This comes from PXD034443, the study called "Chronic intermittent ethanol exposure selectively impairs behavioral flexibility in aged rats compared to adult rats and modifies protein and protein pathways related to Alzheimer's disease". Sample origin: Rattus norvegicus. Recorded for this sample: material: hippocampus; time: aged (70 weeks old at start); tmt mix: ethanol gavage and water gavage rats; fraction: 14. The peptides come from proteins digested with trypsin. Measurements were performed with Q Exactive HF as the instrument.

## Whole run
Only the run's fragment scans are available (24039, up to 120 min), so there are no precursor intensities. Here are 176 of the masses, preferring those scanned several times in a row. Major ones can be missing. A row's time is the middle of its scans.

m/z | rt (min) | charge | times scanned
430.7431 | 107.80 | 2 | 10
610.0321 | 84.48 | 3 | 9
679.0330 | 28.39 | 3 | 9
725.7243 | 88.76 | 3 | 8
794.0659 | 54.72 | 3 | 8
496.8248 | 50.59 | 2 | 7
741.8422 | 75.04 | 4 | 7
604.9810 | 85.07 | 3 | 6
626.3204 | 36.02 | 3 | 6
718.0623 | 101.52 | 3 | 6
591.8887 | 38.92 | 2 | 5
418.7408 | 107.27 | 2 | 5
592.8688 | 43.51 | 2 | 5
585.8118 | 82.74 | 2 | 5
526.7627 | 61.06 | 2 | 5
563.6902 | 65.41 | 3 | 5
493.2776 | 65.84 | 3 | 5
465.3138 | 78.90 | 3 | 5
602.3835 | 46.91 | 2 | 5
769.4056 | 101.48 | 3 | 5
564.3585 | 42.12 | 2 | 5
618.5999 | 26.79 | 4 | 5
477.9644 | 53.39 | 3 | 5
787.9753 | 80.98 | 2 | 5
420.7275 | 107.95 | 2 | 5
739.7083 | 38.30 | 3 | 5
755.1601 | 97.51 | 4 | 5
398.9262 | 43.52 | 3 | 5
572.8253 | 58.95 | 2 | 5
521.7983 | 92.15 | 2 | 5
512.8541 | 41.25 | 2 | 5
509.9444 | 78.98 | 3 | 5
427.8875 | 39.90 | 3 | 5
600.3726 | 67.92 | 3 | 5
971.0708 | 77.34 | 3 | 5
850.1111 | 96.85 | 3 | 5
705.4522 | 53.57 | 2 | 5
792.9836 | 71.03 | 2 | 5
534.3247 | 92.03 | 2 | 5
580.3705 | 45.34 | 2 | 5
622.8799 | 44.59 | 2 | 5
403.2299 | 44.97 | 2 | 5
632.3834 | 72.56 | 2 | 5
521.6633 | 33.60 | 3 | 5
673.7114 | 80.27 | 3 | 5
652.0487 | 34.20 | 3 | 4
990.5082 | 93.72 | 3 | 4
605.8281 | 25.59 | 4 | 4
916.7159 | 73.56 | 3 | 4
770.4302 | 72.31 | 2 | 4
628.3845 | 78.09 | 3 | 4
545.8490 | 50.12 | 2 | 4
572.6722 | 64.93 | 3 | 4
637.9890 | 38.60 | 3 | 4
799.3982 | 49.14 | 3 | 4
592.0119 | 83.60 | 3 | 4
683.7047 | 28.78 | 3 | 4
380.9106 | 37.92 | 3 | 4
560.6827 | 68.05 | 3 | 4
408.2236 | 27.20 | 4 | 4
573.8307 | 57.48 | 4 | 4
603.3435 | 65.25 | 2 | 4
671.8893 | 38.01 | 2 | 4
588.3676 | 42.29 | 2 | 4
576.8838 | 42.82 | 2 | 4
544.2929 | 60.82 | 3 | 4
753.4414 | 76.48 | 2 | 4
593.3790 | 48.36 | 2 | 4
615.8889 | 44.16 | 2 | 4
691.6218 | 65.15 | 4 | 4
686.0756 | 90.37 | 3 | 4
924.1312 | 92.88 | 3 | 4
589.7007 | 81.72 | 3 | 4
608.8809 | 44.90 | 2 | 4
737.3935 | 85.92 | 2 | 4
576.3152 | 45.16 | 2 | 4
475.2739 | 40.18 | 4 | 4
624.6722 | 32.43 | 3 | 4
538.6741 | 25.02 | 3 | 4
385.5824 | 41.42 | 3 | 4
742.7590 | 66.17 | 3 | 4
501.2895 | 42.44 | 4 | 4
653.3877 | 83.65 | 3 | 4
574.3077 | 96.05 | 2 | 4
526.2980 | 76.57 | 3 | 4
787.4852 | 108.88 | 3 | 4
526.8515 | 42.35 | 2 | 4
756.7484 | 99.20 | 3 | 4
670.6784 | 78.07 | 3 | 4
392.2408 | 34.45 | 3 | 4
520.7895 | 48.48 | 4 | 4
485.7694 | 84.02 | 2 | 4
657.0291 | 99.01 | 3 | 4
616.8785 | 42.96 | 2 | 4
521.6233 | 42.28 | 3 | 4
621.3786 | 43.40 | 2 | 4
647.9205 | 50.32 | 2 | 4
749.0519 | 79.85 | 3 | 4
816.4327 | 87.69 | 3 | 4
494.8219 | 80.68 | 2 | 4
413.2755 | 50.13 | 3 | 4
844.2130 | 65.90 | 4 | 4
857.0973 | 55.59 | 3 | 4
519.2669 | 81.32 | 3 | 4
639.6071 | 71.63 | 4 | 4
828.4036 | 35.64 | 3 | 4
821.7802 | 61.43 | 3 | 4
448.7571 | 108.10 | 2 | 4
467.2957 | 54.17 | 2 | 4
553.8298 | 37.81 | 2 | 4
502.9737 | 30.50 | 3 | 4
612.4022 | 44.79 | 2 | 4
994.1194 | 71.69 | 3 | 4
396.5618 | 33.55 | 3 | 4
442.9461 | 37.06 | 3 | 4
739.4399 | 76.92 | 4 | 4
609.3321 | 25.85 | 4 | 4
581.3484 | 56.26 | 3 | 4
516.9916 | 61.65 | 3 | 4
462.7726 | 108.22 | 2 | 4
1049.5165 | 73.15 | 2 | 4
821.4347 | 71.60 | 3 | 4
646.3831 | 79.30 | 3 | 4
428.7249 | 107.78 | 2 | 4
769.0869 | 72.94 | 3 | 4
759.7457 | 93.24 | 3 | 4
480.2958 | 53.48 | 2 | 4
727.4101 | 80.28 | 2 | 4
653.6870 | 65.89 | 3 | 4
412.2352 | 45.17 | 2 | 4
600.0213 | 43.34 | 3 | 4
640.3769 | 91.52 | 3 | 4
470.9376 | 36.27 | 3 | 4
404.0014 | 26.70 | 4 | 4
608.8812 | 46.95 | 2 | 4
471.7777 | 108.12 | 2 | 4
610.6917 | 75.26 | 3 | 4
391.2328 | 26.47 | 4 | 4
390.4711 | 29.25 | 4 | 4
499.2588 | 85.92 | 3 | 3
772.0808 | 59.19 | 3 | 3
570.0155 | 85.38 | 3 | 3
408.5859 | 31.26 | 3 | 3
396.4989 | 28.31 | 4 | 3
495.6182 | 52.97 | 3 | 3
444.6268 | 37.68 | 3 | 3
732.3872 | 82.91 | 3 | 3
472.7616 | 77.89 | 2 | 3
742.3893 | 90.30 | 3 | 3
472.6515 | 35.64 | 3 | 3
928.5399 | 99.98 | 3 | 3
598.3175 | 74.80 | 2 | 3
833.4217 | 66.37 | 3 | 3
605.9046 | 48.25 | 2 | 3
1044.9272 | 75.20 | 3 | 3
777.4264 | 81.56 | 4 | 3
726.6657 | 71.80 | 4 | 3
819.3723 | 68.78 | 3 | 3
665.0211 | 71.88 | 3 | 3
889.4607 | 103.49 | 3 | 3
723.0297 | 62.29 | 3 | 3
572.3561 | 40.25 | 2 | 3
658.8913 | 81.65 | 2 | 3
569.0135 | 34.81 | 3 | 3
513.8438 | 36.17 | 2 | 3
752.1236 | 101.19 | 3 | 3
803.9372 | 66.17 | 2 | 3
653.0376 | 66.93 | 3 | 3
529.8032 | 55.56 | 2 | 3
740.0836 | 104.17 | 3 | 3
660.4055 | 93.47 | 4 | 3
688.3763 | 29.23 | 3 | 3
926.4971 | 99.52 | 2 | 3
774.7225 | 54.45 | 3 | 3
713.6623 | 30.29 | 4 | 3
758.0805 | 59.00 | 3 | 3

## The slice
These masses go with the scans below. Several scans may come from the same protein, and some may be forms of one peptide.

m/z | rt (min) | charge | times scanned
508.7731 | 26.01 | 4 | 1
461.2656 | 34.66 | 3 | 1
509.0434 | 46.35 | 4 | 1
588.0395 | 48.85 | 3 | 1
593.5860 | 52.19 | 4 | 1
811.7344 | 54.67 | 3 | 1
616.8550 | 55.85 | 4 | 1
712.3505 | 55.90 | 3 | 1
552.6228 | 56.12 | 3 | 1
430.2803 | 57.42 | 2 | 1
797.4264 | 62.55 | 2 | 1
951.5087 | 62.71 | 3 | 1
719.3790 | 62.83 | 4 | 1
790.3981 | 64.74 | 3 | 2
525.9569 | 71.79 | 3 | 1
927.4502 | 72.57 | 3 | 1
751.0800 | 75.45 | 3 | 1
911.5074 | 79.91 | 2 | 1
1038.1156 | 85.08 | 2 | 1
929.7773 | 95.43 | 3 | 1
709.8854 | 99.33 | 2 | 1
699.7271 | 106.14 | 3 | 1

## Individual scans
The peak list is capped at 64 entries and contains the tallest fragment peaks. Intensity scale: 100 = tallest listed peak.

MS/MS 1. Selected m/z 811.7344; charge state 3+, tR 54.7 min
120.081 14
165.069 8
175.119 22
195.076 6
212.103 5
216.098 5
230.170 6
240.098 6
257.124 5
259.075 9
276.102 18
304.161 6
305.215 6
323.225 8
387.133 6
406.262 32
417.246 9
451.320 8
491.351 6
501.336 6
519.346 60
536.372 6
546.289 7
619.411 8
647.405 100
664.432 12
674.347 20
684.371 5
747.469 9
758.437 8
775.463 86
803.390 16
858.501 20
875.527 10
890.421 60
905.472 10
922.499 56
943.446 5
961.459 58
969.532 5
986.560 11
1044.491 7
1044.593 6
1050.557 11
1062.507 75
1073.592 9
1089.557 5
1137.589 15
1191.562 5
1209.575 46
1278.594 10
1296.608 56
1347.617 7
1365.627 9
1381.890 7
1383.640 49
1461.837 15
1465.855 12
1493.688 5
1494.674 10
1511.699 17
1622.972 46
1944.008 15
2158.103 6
Peptide: [TMTpro]-TIQQM[Oxidation]QSSFTASEQELER
Estimated probability: 99%
From: Kinectin 1 (Ktn1, A0A8I6A4W2)
Ion assignments:
120.081  imm(F)
175.119  y_1
216.098  int(QS)
257.124  int(QQ)
276.102  int(QM[Oxidation])
304.161  y_2
305.215  tag ion
406.262  b_1
417.246  y_3
491.351  a_2
501.336  b_2-H2O
519.346  b_2
546.289  y_4
619.411  a_3
647.405  b_3
674.347  y_5
747.469  a_4
758.437  b_4-NH3
775.463  b_4
803.390  y_6
858.501  b_5-CH4SO
890.421  y_7
905.472  b_5-NH3
922.499  b_5
943.446  y_8-H2O
961.459  y_8
986.560  b_6-CH4SO
1044.491  y_9-H2O
1050.557  b_6
1062.507  y_9
1073.592  b_7-CH4SO
1137.589  b_7
1191.562  y_10-H2O
1209.575  y_10
1278.594  y_11-H2O
1296.608  y_11
1365.627  y_12-H2O
1383.640  y_12
1493.688  y_13-H2O
1494.674  y_13-NH3
1511.699  y_13

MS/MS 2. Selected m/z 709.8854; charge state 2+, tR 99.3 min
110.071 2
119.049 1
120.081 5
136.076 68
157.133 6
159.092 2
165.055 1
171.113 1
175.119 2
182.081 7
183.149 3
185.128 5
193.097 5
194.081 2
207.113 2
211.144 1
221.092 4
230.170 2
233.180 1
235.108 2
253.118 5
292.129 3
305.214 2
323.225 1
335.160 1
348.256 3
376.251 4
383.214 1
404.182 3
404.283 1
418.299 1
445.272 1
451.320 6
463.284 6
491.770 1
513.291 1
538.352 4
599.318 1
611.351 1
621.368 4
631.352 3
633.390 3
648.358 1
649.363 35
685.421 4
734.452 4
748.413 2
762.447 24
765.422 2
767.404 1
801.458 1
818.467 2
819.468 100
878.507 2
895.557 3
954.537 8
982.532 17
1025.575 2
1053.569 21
Peptide: [TMTpro]-ASWIGYAIAY
Estimated probability: 99%
From: N(alpha)-acetyltransferase 15, NatA auxiliary subunit (Naa15, D3ZD89)
Ion assignments:
136.076  imm(Y)
157.133  int(AI-CO)
159.092  imm(W)
171.113  int(IG)
182.081  y_1
185.128  int(AI)
193.097  int(GY-CO)
221.092  int(GY)
235.108  y_2-H2O
253.118  y_2
292.129  int(GYA)
305.214  tag ion
348.256  a_1
376.251  b_1
445.272  b_2-H2O
463.284  b_2
621.368  a_3
631.352  b_3-H2O
649.363  b_3
734.452  a_4
762.447  b_4
801.458  b_5-H2O
819.468  b_5
954.537  a_6
982.532  b_6
1025.575  a_7
1053.569  b_7

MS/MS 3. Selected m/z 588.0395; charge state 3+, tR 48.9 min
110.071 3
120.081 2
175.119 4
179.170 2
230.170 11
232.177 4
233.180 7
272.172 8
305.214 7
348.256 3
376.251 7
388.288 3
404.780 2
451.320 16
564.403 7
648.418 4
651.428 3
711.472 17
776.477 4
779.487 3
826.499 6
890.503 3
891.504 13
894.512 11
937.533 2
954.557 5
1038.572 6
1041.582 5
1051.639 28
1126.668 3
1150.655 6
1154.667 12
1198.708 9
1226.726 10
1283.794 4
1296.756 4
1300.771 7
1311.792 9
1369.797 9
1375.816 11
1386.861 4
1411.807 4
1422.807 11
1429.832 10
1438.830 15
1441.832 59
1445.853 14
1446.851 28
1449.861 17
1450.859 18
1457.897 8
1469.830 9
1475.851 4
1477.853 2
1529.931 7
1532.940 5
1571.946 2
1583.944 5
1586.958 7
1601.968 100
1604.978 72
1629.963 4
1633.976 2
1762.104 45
Peptide: [TMTpro]-AK[TMTpro]QDFLK[TMTpro]
Estimated probability: 99%
From: AMP deaminase 2 (Ampd2, Q02356)
Ion assignments:
120.081  imm(F)
305.214  tag ion
348.256  a_1
376.251  b_1
404.780  b_2++
451.320  y_1
564.403  y_2
711.472  y_3
826.499  y_4
937.533  y_5-NH3
954.557  y_5
1051.639  b_4
1198.708  b_5
1283.794  a_6
1311.792  b_6
1386.861  y_6
1762.104  p

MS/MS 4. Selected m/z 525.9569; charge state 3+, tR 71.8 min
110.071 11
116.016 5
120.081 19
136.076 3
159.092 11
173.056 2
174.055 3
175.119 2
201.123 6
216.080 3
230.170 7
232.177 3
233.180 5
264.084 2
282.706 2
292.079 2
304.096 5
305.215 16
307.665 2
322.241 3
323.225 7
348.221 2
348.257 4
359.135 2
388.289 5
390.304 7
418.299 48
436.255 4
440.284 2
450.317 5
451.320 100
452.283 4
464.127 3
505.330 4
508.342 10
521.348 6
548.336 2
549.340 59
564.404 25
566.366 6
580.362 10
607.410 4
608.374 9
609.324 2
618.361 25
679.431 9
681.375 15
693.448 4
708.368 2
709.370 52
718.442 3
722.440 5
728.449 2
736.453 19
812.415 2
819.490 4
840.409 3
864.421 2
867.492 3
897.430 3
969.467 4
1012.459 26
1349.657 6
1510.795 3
Peptide: [TMTpro]-LMC[Carbamidomethyl]MGDIK[TMTpro]
Estimated probability: 99%
From: E3 ubiquitin-protein ligase (Hectd1, D3ZLS5)
Ion assignments:
173.056  int(GD)
264.084  int(MC[Carbamidomethyl]-CO)
282.706  y_2++
292.079  int(MC[Carbamidomethyl])
304.096  int(MGD)
305.215  tag ion
390.304  a_1
418.299  b_1
451.320  y_1
464.127  int(C[Carbamidomethyl]MGD)
521.348  a_2
549.340  b_2
564.404  y_2
679.431  y_3
681.375  a_3
709.370  b_3
718.442  y_4-H2O
736.453  y_4
812.415  a_4
840.409  b_4
867.492  y_5
897.430  b_5
1012.459  b_6

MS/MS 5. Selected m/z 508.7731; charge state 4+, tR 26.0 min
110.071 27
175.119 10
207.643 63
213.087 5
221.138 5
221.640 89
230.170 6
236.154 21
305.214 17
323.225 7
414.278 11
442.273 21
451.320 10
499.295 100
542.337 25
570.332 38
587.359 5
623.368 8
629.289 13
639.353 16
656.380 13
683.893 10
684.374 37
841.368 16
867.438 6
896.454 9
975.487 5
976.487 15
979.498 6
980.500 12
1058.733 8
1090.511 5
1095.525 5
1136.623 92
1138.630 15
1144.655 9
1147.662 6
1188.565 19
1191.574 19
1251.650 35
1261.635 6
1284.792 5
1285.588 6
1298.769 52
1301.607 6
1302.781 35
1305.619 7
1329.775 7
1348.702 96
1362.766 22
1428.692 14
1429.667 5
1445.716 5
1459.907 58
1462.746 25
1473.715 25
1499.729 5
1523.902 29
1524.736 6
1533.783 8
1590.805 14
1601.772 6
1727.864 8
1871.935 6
Peptide: [TMTpro]-HGANPDLRDEDGK[TMTpro]
Estimated probability: 99%
From: E3 ubiquitin-protein ligase (Hectd1, D3ZLS5)
Ion assignments:
110.071  imm(H)
213.087  int(PD)
221.640  b_1++
305.214  tag ion
414.278  a_1
442.273  b_1
451.320  y_1
499.295  b_2
542.337  a_3
570.332  b_3
623.368  y_3
656.380  a_4
684.374  b_4
867.438  y_5
896.454  b_6
1136.623  y_7
1251.650  y_8
1348.702  y_9
1445.716  y_10-NH3
1462.746  y_10
1524.736  b_11
1533.783  y_11
1590.805  y_12

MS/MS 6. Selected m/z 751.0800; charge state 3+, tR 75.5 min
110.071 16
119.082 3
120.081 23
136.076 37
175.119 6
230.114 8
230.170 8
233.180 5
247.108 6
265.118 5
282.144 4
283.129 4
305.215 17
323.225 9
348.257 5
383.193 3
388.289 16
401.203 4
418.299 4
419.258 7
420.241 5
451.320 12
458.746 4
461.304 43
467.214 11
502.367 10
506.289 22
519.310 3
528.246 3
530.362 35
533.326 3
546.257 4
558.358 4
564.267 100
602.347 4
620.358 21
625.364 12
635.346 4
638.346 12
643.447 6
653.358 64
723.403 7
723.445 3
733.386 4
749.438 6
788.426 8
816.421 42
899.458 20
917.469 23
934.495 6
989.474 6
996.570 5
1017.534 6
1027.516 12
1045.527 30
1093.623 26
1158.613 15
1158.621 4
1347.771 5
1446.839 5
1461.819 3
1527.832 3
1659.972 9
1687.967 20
Peptide: not identified

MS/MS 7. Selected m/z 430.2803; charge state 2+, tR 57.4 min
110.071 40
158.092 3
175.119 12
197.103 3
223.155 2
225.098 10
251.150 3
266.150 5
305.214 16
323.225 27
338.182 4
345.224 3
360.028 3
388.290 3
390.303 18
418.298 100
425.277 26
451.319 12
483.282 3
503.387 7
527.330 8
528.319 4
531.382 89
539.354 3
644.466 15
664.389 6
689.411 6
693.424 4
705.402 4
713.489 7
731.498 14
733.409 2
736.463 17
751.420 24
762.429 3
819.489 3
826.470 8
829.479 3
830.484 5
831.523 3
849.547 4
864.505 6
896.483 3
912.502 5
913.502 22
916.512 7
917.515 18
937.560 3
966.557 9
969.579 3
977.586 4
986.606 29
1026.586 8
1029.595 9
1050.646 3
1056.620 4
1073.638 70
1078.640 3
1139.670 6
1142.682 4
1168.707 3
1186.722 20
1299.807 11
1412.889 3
Peptide: not identified

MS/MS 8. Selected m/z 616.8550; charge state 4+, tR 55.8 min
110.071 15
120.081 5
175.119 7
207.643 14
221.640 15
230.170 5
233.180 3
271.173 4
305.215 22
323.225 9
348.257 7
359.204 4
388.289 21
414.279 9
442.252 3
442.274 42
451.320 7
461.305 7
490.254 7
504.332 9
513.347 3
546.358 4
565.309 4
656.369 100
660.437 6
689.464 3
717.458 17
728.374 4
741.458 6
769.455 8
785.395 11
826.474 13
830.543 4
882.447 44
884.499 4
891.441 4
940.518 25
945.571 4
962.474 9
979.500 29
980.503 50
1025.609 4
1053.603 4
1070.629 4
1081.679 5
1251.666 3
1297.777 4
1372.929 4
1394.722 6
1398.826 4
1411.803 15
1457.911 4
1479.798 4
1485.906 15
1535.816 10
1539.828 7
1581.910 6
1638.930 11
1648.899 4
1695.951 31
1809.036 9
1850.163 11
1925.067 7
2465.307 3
Peptide: [TMTpro]-HVDLGGGLK[TMTpro]PPGYYVQR
Estimated probability: 99%
From: E3 ubiquitin-protein ligase (Hectd1, D3ZLS5)
Ion assignments:
110.071  imm(H)
175.119  y_1
221.640  b_1++
271.173  b_2++
305.215  tag ion
414.279  a_1
442.252  b_6++
442.274  b_1
490.254  y_8++
513.347  a_2
565.309  y_4
656.369  b_3
660.437  int(GGLK[TMTpro])
728.374  y_5
741.458  a_4
769.455  b_4
785.395  y_6
826.474  b_5
882.447  y_7
940.518  b_7
962.474  y_8-NH3
979.500  y_8
1025.609  a_8
1053.603  b_8
1411.803  y_9
1457.911  a_9
1485.906  b_9
1581.910  y_11
1638.930  y_12
1695.951  y_13
1809.036  y_14

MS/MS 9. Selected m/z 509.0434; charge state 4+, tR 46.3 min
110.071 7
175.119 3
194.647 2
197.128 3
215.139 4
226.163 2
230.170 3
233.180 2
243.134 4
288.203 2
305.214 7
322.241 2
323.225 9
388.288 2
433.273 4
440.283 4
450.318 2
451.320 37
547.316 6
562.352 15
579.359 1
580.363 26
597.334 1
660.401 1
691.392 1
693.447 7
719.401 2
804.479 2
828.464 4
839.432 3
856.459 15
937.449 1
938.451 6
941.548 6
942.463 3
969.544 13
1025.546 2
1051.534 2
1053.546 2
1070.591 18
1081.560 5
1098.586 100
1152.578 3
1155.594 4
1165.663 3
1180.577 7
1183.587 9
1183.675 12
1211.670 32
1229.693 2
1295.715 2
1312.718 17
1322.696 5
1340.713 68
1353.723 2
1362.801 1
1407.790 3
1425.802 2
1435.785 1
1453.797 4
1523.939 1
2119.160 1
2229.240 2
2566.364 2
Peptide: [TMTpro]-EREHLEIELEK[TMTpro]
Estimated probability: 99%
From: Kinectin 1 (Ktn1, A0A8I6A4W2)
Ion assignments:
110.071  imm(H)
215.139  int(LE-CO)
226.163  y_1++
243.134  int(LE)
305.214  tag ion
451.320  y_1
562.352  y_2-H2O
580.363  y_2
597.334  b_7-H2O++
693.447  y_3
719.401  b_3
804.479  y_4-H2O
828.464  a_4
839.432  b_4-NH3
856.459  b_4
941.548  a_5
969.544  b_5
1070.591  a_6
1081.560  b_6-NH3
1098.586  b_6
1183.675  a_7
1211.670  b_7
1312.718  a_8
1322.696  b_8-H2O
1340.713  b_8
1425.802  y_9-H2O
1435.785  b_9-H2O
1453.797  b_9

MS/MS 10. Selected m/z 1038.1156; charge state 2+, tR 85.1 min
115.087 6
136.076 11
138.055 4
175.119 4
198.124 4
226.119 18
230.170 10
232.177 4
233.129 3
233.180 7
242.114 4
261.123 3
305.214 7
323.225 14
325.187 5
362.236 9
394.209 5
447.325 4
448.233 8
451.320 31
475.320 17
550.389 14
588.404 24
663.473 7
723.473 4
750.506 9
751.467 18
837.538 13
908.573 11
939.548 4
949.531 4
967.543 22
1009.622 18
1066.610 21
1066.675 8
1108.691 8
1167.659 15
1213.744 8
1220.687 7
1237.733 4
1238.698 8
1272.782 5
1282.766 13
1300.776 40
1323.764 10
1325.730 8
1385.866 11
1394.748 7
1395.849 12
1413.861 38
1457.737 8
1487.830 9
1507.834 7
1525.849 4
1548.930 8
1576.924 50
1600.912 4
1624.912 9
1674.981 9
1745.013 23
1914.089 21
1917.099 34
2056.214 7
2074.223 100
Peptide: [TMTpro]-GLLYSEVTASSLVK[TMTpro]
Estimated probability: 99%
From: Alpha-adducin (Add1, Q63028)
Ion assignments:
136.076  imm(Y)
305.214  tag ion
362.236  b_1
447.325  a_2
451.320  y_1
475.320  b_2
550.389  y_2
588.404  b_3
663.473  y_3
723.473  a_4
750.506  y_4
751.467  b_4
837.538  y_5
908.573  y_6
939.548  a_6
949.531  b_6-H2O
967.543  b_6
1009.622  y_7
1066.610  b_7
1108.691  y_8
1167.659  b_8
1220.687  b_9-H2O
1237.733  y_9
1238.698  b_9
1325.730  b_10
1394.748  b_11-H2O
1487.830  y_11
1507.834  b_12-H2O
1525.849  b_12
1600.912  y_12
1624.912  b_13

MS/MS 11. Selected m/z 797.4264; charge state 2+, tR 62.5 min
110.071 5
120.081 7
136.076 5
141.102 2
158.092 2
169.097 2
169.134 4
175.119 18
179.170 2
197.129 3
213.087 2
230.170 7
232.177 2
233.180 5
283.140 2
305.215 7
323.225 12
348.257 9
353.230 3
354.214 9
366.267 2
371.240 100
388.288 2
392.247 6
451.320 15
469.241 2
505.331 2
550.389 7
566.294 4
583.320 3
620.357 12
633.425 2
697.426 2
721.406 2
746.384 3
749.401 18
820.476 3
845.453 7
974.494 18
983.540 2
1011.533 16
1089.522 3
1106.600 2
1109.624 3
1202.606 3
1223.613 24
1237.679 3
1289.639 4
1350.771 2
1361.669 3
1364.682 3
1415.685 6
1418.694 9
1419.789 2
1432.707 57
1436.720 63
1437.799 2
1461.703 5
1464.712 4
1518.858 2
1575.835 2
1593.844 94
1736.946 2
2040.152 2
Peptide: [TMTpro]-SLDEVYPDPVR
Estimated probability: 99%
From: Alanine--tRNA ligase, mitochondrial (Aars2, D3ZX08)
Ion assignments:
136.076  imm(Y)
158.092  y_1-NH3
169.134  int(PV-CO)
175.119  y_1
197.129  int(PV)
213.087  int(PD)
305.215  tag ion
353.230  y_3-H2O
354.214  y_3-NH3
371.240  y_3
392.247  b_1
469.241  y_4-NH3
505.331  b_2
566.294  y_5-NH3
583.320  y_5
620.357  b_3
721.406  a_4
746.384  y_6
749.401  b_4
845.453  y_7
974.494  y_8
983.540  a_6
1011.533  b_6
1089.522  y_9
1202.606  y_10
1223.613  b_8
1593.844  p

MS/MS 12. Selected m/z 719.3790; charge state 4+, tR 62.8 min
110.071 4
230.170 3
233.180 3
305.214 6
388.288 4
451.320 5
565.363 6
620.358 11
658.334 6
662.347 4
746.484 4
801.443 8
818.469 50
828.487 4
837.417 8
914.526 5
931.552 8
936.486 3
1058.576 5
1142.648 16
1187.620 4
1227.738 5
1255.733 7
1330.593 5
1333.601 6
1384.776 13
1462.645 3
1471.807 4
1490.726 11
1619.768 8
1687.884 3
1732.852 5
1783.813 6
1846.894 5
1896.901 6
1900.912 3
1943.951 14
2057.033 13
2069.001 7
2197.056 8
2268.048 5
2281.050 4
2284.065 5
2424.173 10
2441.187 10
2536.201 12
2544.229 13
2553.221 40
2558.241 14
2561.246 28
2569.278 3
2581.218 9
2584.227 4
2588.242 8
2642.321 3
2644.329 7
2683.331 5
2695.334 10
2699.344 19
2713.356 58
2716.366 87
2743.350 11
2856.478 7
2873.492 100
Peptide: [TMTpro]-IREDLPNLESSEETEQINK[TMTpro] with a sodium ion in place of a proton (+21.982 Da); the site is not settled
Estimated probability: 90%
From: Vacuolar protein sorting-associated protein 35 (Vps35, A0A8I6AI89)
Ion assignments:
305.214  tag ion
451.320  y_1
565.363  y_2
801.443  b_4-NH3
818.469  b_4
914.526  b_5-NH3
931.552  b_5
1058.576  y_6
1142.648  b_7
1187.620  y_7
1227.738  a_8
1255.733  b_8
1384.776  b_9
1471.807  b_10
1490.726  y_10
1619.768  y_11
1687.884  b_12
1732.852  y_12
1846.894  y_13
1943.951  y_14
2057.033  y_15
2069.001  b_15
2197.056  b_16
2284.065  y_17-NH3
2424.173  b_18

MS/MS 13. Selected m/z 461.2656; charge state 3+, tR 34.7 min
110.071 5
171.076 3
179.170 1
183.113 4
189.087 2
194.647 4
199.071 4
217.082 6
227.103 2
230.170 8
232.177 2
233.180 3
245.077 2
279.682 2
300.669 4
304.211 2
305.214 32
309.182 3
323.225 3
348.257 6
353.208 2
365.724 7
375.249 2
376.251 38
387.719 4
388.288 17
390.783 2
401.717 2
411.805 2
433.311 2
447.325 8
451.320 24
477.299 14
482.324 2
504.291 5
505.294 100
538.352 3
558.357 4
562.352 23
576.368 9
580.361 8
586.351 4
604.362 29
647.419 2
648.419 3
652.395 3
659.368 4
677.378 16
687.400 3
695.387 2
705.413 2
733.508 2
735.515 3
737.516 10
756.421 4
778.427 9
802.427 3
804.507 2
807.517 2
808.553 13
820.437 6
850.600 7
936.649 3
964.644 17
Peptide: [TMTpro]-AEEAPEK[TMTpro]
Estimated probability: 90%
From: Serine/threonine-protein phosphatase 1 regulatory subunit 10 (Ppp1r10, O55000)
Ion assignments:
227.103  int(PE)
305.214  tag ion
348.257  a_1
365.724  y_4-H2O++
376.251  b_1
433.311  y_1-H2O
451.320  y_1
477.299  a_2
505.294  b_2
562.352  y_2-H2O
580.361  y_2
802.427  b_5

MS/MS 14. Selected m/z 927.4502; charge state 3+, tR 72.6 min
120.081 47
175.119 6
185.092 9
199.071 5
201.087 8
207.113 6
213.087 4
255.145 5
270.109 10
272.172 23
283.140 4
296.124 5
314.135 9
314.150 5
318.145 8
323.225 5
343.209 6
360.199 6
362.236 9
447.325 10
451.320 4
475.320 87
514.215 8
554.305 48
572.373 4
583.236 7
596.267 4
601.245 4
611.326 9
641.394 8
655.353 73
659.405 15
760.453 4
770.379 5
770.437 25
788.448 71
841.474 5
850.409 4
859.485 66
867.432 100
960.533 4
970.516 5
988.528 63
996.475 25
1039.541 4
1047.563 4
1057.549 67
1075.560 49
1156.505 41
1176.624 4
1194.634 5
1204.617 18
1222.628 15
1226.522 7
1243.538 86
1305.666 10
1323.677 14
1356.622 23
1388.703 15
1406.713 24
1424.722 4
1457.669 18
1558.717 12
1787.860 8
Peptide: [TMTpro]-GIPSEAESFTTLSC[Carbamidomethyl]EPDTPNAPR
Estimated probability: 99%
From: Fibronectin type III domain containing 3a (Fndc3a, A0A8I6AXU9)
Ion assignments:
120.081  imm(F)
175.119  y_1
185.092  int(PS)
201.087  int(EA)
213.087  int(PD)
255.145  y_2-NH3
272.172  y_2
283.140  int(PNA)
296.124  int(PSE-H2O)
314.135  int(PSE)
343.209  y_3
362.236  b_1
447.325  a_2
475.320  b_2
514.215  int(PSEAE)
554.305  y_5
572.373  b_3
596.267  int(PDTPNA)
601.245  int(PSEAES)
641.394  b_4-H2O
655.353  y_6
659.405  b_4
760.453  a_5
770.379  y_7
770.437  b_5-H2O
788.448  b_5
841.474  b_6-H2O
850.409  y_8-NH3
859.485  b_6
867.432  y_8
960.533  a_7
970.516  b_7-H2O
988.528  b_7
996.475  y_9
1047.563  a_8
1057.549  b_8-H2O
1075.560  b_8
1156.505  y_10
1194.634  a_9
1204.617  b_9-H2O
1222.628  b_9
1226.522  y_11-NH3
1243.538  y_11
1305.666  b_10-H2O
1323.677  b_10
1356.622  y_12
1406.713  b_11-H2O
1424.722  b_11
1457.669  y_13
1558.717  y_14

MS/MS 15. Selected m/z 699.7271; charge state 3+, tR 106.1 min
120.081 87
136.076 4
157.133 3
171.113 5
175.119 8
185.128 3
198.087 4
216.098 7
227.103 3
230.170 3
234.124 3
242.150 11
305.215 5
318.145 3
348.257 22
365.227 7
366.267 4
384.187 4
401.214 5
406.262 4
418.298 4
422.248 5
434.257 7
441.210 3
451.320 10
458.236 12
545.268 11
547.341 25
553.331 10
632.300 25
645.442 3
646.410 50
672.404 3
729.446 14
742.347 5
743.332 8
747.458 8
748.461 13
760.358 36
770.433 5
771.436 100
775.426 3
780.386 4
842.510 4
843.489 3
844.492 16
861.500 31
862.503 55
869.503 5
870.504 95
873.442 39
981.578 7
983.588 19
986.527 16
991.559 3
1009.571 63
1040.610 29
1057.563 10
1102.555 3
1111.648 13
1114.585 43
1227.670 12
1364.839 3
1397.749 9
Peptide: [TMTpro]-TFFAVIGALLQSSGPER
Estimated probability: 99%
From: Large ribosomal subunit protein mL44 (Mrpl44, A6JW80)
Ion assignments:
120.081  imm(F)
157.133  int(AL-CO)
171.113  int(AV)
175.119  y_1
185.128  int(AL)
198.087  int(QS-H2O)
216.098  int(QS)
227.103  int(PE)
242.150  int(LQ)
305.215  tag ion
384.187  y_3-NH3
401.214  y_3
406.262  b_1
441.210  y_4-NH3
458.236  y_4
545.268  y_5
553.331  b_2
632.300  y_6
672.404  a_3
742.347  y_7-H2O
743.332  y_7-NH3
760.358  y_7
771.436  b_4
842.510  a_5
870.504  b_5
873.442  y_8
983.588  b_6
986.527  y_9
1040.610  b_7
1057.563  y_10
1111.648  b_8
1114.585  y_11
1227.670  y_12

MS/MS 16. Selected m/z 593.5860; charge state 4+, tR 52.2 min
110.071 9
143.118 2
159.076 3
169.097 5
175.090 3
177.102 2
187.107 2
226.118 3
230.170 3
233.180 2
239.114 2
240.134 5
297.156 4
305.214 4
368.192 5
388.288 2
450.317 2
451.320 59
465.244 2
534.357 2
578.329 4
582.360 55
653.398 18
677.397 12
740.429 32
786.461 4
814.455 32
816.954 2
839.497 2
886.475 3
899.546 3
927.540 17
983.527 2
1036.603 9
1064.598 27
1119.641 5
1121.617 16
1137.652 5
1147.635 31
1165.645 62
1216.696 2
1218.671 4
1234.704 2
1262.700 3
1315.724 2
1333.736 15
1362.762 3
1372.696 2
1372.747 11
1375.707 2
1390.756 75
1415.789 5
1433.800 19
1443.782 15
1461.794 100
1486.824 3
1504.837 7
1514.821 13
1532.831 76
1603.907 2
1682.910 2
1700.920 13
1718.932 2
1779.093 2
Peptide: [TMTpro]-C[Carbamidomethyl]IVHIHTPAGAAVSAMK[TMTpro]
Estimated probability: 99%
From: Alpha-adducin (Add1, Q63028)
Ion assignments:
110.071  imm(H)
159.076  int(SA)
169.097  int(PA)
187.107  int(VS)
226.118  int(PAG)
239.114  int(HT)
297.156  int(PAGA)
305.214  tag ion
368.192  int(PAGAA)
451.320  y_1
465.244  b_1
578.329  b_2
582.360  y_2
653.398  y_3
677.397  b_3
740.429  y_4
786.461  a_4
814.455  b_4
839.497  y_5
886.475  b_15-H2O++
899.546  a_5
927.540  b_5
1036.603  a_6
1064.598  b_6
1137.652  a_7
1147.635  b_7-H2O
1165.645  b_7
1234.704  a_8
1262.700  b_8
1315.724  b_9-H2O
1333.736  b_9
1362.762  a_10
1372.747  b_10-H2O
1390.756  b_10
1433.800  a_11
1443.782  b_11-H2O
1461.794  b_11
1504.837  a_12
1514.821  b_12-H2O
1532.831  b_12
1700.920  b_14-H2O
1718.932  b_14

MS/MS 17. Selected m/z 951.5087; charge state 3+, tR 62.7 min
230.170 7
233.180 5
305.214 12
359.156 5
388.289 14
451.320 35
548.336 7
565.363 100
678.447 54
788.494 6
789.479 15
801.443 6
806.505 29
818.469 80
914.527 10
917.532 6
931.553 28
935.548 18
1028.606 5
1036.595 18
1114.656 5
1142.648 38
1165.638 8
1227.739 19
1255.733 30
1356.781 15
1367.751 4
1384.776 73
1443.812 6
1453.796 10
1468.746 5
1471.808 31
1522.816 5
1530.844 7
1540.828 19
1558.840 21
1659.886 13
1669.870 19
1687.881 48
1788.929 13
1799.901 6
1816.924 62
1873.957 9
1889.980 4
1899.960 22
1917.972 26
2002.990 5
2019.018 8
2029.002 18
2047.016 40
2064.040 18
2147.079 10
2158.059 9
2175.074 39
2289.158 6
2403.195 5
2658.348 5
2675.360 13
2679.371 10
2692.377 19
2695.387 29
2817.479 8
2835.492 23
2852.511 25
Against scan 12, this peptide measures about 21.98 Da lighter. Recurring here: scan 12's b_5, b_7, b_8, b_9, b_10, b_12, y_1 and y_2. Moved by the same mass: that scan's b_15 to 2047.016, b_16 to 2175.074, y_6 to 1036.595, y_7 to 1165.638, y_10 to 1468.746.
Peptide: [TMTpro]-IREDLPNLESSEETEQINK[TMTpro]
Estimated probability: 99%
From: Vacuolar protein sorting-associated protein 35 (Vps35, A0A8I6AI89)
Ion assignments:
305.214  tag ion
359.156  int(TEQ)
451.320  y_1
548.336  y_2-NH3
565.363  y_2
678.447  y_3
788.494  y_4-H2O
789.479  y_4-NH3
801.443  b_4-NH3
806.505  y_4
818.469  b_4
914.527  b_5-NH3
917.532  y_5-H2O
931.553  b_5
935.548  y_5
1028.606  b_6
1036.595  y_6
1114.656  a_7
1142.648  b_7
1165.638  y_7
1227.739  a_8
1255.733  b_8
1356.781  a_9
1367.751  b_9-NH3
1384.776  b_9
1443.812  a_10
1453.796  b_10-H2O
1468.746  y_10
1471.808  b_10
1530.844  a_11
1540.828  b_11-H2O
1558.840  b_11
1659.886  a_12
1669.870  b_12-H2O
1687.881  b_12
1788.929  a_13
1799.901  b_13-NH3
1816.924  b_13
1889.980  a_14
1899.960  b_14-H2O
1917.972  b_14
2019.018  a_15
2029.002  b_15-H2O
2047.016  b_15
2147.079  a_16
2158.059  b_16-NH3
2175.074  b_16
2852.511  p

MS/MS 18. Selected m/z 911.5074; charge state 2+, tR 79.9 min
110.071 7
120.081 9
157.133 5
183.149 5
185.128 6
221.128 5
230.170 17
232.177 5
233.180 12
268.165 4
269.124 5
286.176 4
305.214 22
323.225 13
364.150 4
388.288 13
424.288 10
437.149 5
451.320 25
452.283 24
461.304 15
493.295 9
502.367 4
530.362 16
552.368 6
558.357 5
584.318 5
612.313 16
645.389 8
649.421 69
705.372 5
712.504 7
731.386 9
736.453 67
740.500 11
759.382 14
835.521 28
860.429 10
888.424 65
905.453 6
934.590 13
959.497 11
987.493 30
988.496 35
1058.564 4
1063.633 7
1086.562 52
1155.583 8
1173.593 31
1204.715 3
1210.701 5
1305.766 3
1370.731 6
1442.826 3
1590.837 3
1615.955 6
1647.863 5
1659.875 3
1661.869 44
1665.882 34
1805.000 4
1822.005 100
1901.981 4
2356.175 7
Peptide: [TMTpro]-FC[Carbamidomethyl]FEVVSPTK[TMTpro]
Estimated probability: 99%
From: Arf-GAP with coiled-coil, ANK repeat and PH domain-containing protein 2 (Acap2, Q5FVC7)
Ion assignments:
120.081  imm(F)
268.165  int(VVS-H2O)
286.176  int(VVS)
305.214  tag ion
424.288  a_1
437.149  int(C[Carbamidomethyl]FE)
451.320  y_1
452.283  b_1
552.368  y_2
584.318  a_2
612.313  b_2
649.421  y_3
731.386  a_3
736.453  y_4
759.382  b_3
835.521  y_5
860.429  a_4
888.424  b_4
934.590  y_6
959.497  a_5
987.493  b_5
988.496  b_5 iso1
1058.564  a_6
1063.633  y_7
1086.562  b_6
1155.583  b_7-H2O
1173.593  b_7
1210.701  y_8
1370.731  y_9
1822.005  p

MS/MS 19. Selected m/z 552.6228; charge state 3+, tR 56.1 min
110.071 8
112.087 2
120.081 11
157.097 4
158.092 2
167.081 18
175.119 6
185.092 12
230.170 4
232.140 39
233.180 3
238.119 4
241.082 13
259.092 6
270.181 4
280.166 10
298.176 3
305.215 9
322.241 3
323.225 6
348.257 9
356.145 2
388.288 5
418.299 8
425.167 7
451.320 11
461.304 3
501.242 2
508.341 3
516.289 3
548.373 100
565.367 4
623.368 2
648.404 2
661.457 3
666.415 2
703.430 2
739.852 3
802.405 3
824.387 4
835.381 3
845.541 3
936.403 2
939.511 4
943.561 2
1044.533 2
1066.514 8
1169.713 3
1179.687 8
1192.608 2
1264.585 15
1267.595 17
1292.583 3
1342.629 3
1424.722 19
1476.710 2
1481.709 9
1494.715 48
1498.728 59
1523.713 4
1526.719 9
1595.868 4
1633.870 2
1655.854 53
Peptide: [TMTpro]-GVEIETISPGDGR plus a sodium ion in place of a proton (+21.982 Da), site not determined
Estimated probability: 40%
From: Peptidyl-prolyl cis-trans isomerase FKBP1B (Fkbp1b, P97534), if the peptide is right
Ion assignments:
112.087  imm(R-NH3)
158.092  y_1-NH3
175.119  y_1
232.140  y_2
305.215  tag ion
461.304  b_2
501.242  y_5
703.430  b_4
802.405  y_8
936.403  y_9-NH3
1066.514  y_10
1424.722  b_11
1655.854  p

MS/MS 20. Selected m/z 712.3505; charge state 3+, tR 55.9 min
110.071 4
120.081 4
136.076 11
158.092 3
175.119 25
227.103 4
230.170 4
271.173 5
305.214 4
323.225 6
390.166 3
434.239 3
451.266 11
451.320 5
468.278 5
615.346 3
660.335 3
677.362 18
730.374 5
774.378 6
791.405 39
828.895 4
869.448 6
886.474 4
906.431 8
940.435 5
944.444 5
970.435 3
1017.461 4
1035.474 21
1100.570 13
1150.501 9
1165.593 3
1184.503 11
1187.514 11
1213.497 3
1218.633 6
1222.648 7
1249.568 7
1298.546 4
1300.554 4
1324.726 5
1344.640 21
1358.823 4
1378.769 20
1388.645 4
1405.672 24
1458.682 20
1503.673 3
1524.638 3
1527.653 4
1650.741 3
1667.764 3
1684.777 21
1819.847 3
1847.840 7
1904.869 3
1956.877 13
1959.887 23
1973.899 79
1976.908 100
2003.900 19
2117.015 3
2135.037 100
Peptide: [TMTpro]-YFDRVDEN[Deamidated]NPEYLR
Estimated probability: 99%
From: Alpha-adducin (Add1, Q63028)
Ion assignments:
120.081  imm(F)
136.076  imm(Y)
158.092  y_1-NH3
175.119  y_1
227.103  int(PE)
305.214  tag ion
390.166  int(PEY)
434.239  y_3-NH3
451.266  y_3
468.278  b_1
615.346  b_2
660.335  y_5-NH3
677.362  y_5
730.374  b_3
774.378  y_6-NH3
791.405  y_6
869.448  b_4-NH3
886.474  b_4
906.431  y_7
1017.461  y_8-H2O
1035.474  y_8
1100.570  b_6
1150.501  y_9
1249.568  y_10
1344.640  b_8
1388.645  y_11-NH3
1405.672  y_11
1458.682  b_9
1503.673  y_12-NH3
1650.741  y_13-NH3
1667.764  y_13
1684.777  b_11
1819.847  a_12
1847.840  b_12
2135.037  p

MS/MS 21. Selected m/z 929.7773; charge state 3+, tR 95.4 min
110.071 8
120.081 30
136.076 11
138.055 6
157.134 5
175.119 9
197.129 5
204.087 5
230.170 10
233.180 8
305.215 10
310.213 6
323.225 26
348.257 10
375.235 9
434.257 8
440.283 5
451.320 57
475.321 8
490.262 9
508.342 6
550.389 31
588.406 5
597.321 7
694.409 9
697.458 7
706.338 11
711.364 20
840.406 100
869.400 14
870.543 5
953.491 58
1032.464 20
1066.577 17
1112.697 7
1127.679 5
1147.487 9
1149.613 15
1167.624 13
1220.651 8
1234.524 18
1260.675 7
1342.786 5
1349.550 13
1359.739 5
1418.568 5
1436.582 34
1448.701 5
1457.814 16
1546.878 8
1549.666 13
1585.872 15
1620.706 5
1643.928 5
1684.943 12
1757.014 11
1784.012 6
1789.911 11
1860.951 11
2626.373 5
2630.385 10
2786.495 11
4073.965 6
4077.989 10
Peptide: [TMTpro]-EYNELLTAISDSDYYTDDISR
Estimated probability: 99%
From: Exostosin glycosyltransferase 2 (Ext2, A0A0G2KAH7)
Ion assignments:
136.076  imm(Y)
175.119  y_1
305.215  tag ion
375.235  y_3
434.257  b_1
490.262  y_4
597.321  b_2
706.338  y_6
711.364  b_3
840.406  b_4
869.400  y_7
953.491  b_5
1032.464  y_8
1066.577  b_6
1147.487  y_9
1149.613  b_7-H2O
1167.624  b_7
1220.651  b_8-H2O
1234.524  y_10
1349.550  y_11
1418.568  y_12-H2O
1436.582  y_12
1549.666  y_13
1620.706  y_14

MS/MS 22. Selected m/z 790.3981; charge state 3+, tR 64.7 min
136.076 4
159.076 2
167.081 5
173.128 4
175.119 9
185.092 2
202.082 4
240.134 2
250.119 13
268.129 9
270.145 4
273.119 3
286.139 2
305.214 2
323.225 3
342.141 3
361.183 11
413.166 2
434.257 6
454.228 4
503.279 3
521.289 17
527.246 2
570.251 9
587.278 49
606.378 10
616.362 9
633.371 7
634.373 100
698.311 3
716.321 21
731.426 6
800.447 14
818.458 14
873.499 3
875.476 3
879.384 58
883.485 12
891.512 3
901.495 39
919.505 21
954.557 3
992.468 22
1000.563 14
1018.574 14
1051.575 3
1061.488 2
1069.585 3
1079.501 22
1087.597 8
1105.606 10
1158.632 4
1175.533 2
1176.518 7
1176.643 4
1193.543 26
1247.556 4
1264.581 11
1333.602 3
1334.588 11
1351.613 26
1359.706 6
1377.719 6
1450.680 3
Peptide: [TMTpro]-ESLPSTVSANSLYEPEGER
Estimated probability: 99%
From: Arf-GAP with coiled-coil, ANK repeat and PH domain-containing protein 2 (Acap2, Q5FVC7)
Ion assignments:
136.076  imm(Y)
159.076  int(SA)
167.081  int(PS-H2O)
175.119  y_1
185.092  int(PS)
202.082  int(NS)
268.129  int(PST-H2O)
273.119  int(SAN)
286.139  int(PST)
305.214  tag ion
361.183  y_3
413.166  int(EPEG)
434.257  b_1
503.279  b_2-H2O
521.289  b_2
570.251  y_5-NH3
587.278  y_5
606.378  a_3
616.362  b_3-H2O
634.373  b_3
698.311  y_6-H2O
716.321  y_6
731.426  b_4
800.447  b_5-H2O
818.458  b_5
879.384  y_7
891.512  a_6
901.495  b_6-H2O
919.505  b_6
992.468  y_8
1000.563  b_7-H2O
1018.574  b_7
1061.488  y_9-H2O
1079.501  y_9
1087.597  b_8-H2O
1105.606  b_8
1158.632  b_9-H2O
1175.533  y_10-H2O
1176.518  y_10-NH3
1176.643  b_9
1193.543  y_10
1247.556  y_11-NH3
1264.581  y_11
1333.602  y_12-H2O
1334.588  y_12-NH3
1351.613  y_12
1359.706  b_11-H2O
1377.719  b_11
1450.680  y_13

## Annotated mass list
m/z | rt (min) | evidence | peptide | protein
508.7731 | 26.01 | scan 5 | [TMTpro]-HGANPDLRDEDGK[TMTpro] | Hectd1
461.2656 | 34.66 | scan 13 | [TMTpro]-AEEAPEK[TMTpro] | Ppp1r10
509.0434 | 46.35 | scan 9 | [TMTpro]-EREHLEIELEK[TMTpro] | Ktn1
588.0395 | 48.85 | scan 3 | [TMTpro]-AK[TMTpro]QDFLK[TMTpro] | Ampd2
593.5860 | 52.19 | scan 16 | [TMTpro]-C[Carbamidomethyl]IVHIHTPAGAAVSAMK[TMTpro] | Add1
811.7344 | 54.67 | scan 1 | [TMTpro]-TIQQM[Oxidation]QSSFTASEQELER | Ktn1
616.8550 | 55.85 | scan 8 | [TMTpro]-HVDLGGGLK[TMTpro]PPGYYVQR | Hectd1
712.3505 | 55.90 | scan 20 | [TMTpro]-YFDRVDEN[Deamidated]NPEYLR | Add1
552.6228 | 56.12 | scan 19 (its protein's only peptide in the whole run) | [TMTpro]-GVEIETISPGDGR with a sodium ion in place of a proton (+21.982 Da) (unlocalised) (only a guess) | Fkbp1b, if the peptide is right (rests on one peptide)
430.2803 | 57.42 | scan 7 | no label | -
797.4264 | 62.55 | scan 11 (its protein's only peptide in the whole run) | [TMTpro]-SLDEVYPDPVR | Aars2 (rests on one peptide)
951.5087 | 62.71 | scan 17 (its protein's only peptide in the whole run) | [TMTpro]-IREDLPNLESSEETEQINK[TMTpro] | Vps35 (rests on one peptide)
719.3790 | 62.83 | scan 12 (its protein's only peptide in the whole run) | [TMTpro]-IREDLPNLESSEETEQINK[TMTpro], carrying a sodium ion in place of a proton (+21.982 Da) at an undetermined site | Vps35 (rests on one peptide)
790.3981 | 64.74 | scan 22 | [TMTpro]-ESLPSTVSANSLYEPEGER | Acap2
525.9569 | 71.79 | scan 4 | [TMTpro]-LMC[Carbamidomethyl]MGDIK[TMTpro] | Hectd1
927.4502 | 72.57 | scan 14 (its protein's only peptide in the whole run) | [TMTpro]-GIPSEAESFTTLSC[Carbamidomethyl]EPDTPNAPR | Fndc3a (rests on one peptide)
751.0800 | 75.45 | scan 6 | no label | -
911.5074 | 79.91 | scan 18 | [TMTpro]-FC[Carbamidomethyl]FEVVSPTK[TMTpro] | Acap2
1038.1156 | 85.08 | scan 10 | [TMTpro]-GLLYSEVTASSLVK[TMTpro] | Add1
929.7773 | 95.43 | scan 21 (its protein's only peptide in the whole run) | [TMTpro]-EYNELLTAISDSDYYTDDISR | Ext2 (rests on one peptide)
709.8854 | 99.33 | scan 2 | [TMTpro]-ASWIGYAIAY | Naa15
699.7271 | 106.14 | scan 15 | [TMTpro]-TFFAVIGALLQSSGPER | Mrpl44

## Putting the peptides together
- Scans 1 and 9: 2 peptides of Kinectin 1 (Ktn1, A0A8I6A4W2). These scans cover residues 1148-1165 and 1179-1189 of its 1325 residues.
- Scans 4, 5 and 8: 3 peptides of E3 ubiquitin-protein ligase (Hectd1, D3ZLS5). These scans cover residues 449-461, 2206-2222 and 2273-2280 of its 2610 residues.
- Scans 10, 16 and 20: 3 peptides of Alpha-adducin (Add1, Q63028). These scans cover residues 24-37, 186-199 and 236-252 of its 735 residues.
- Scans 18 and 22: 2 peptides of Arf-GAP with coiled-coil, ANK repeat and PH domain-containing protein 2 (Acap2, Q5FVC7). These scans cover residues 328-337 and 566-584 of its 770 residues.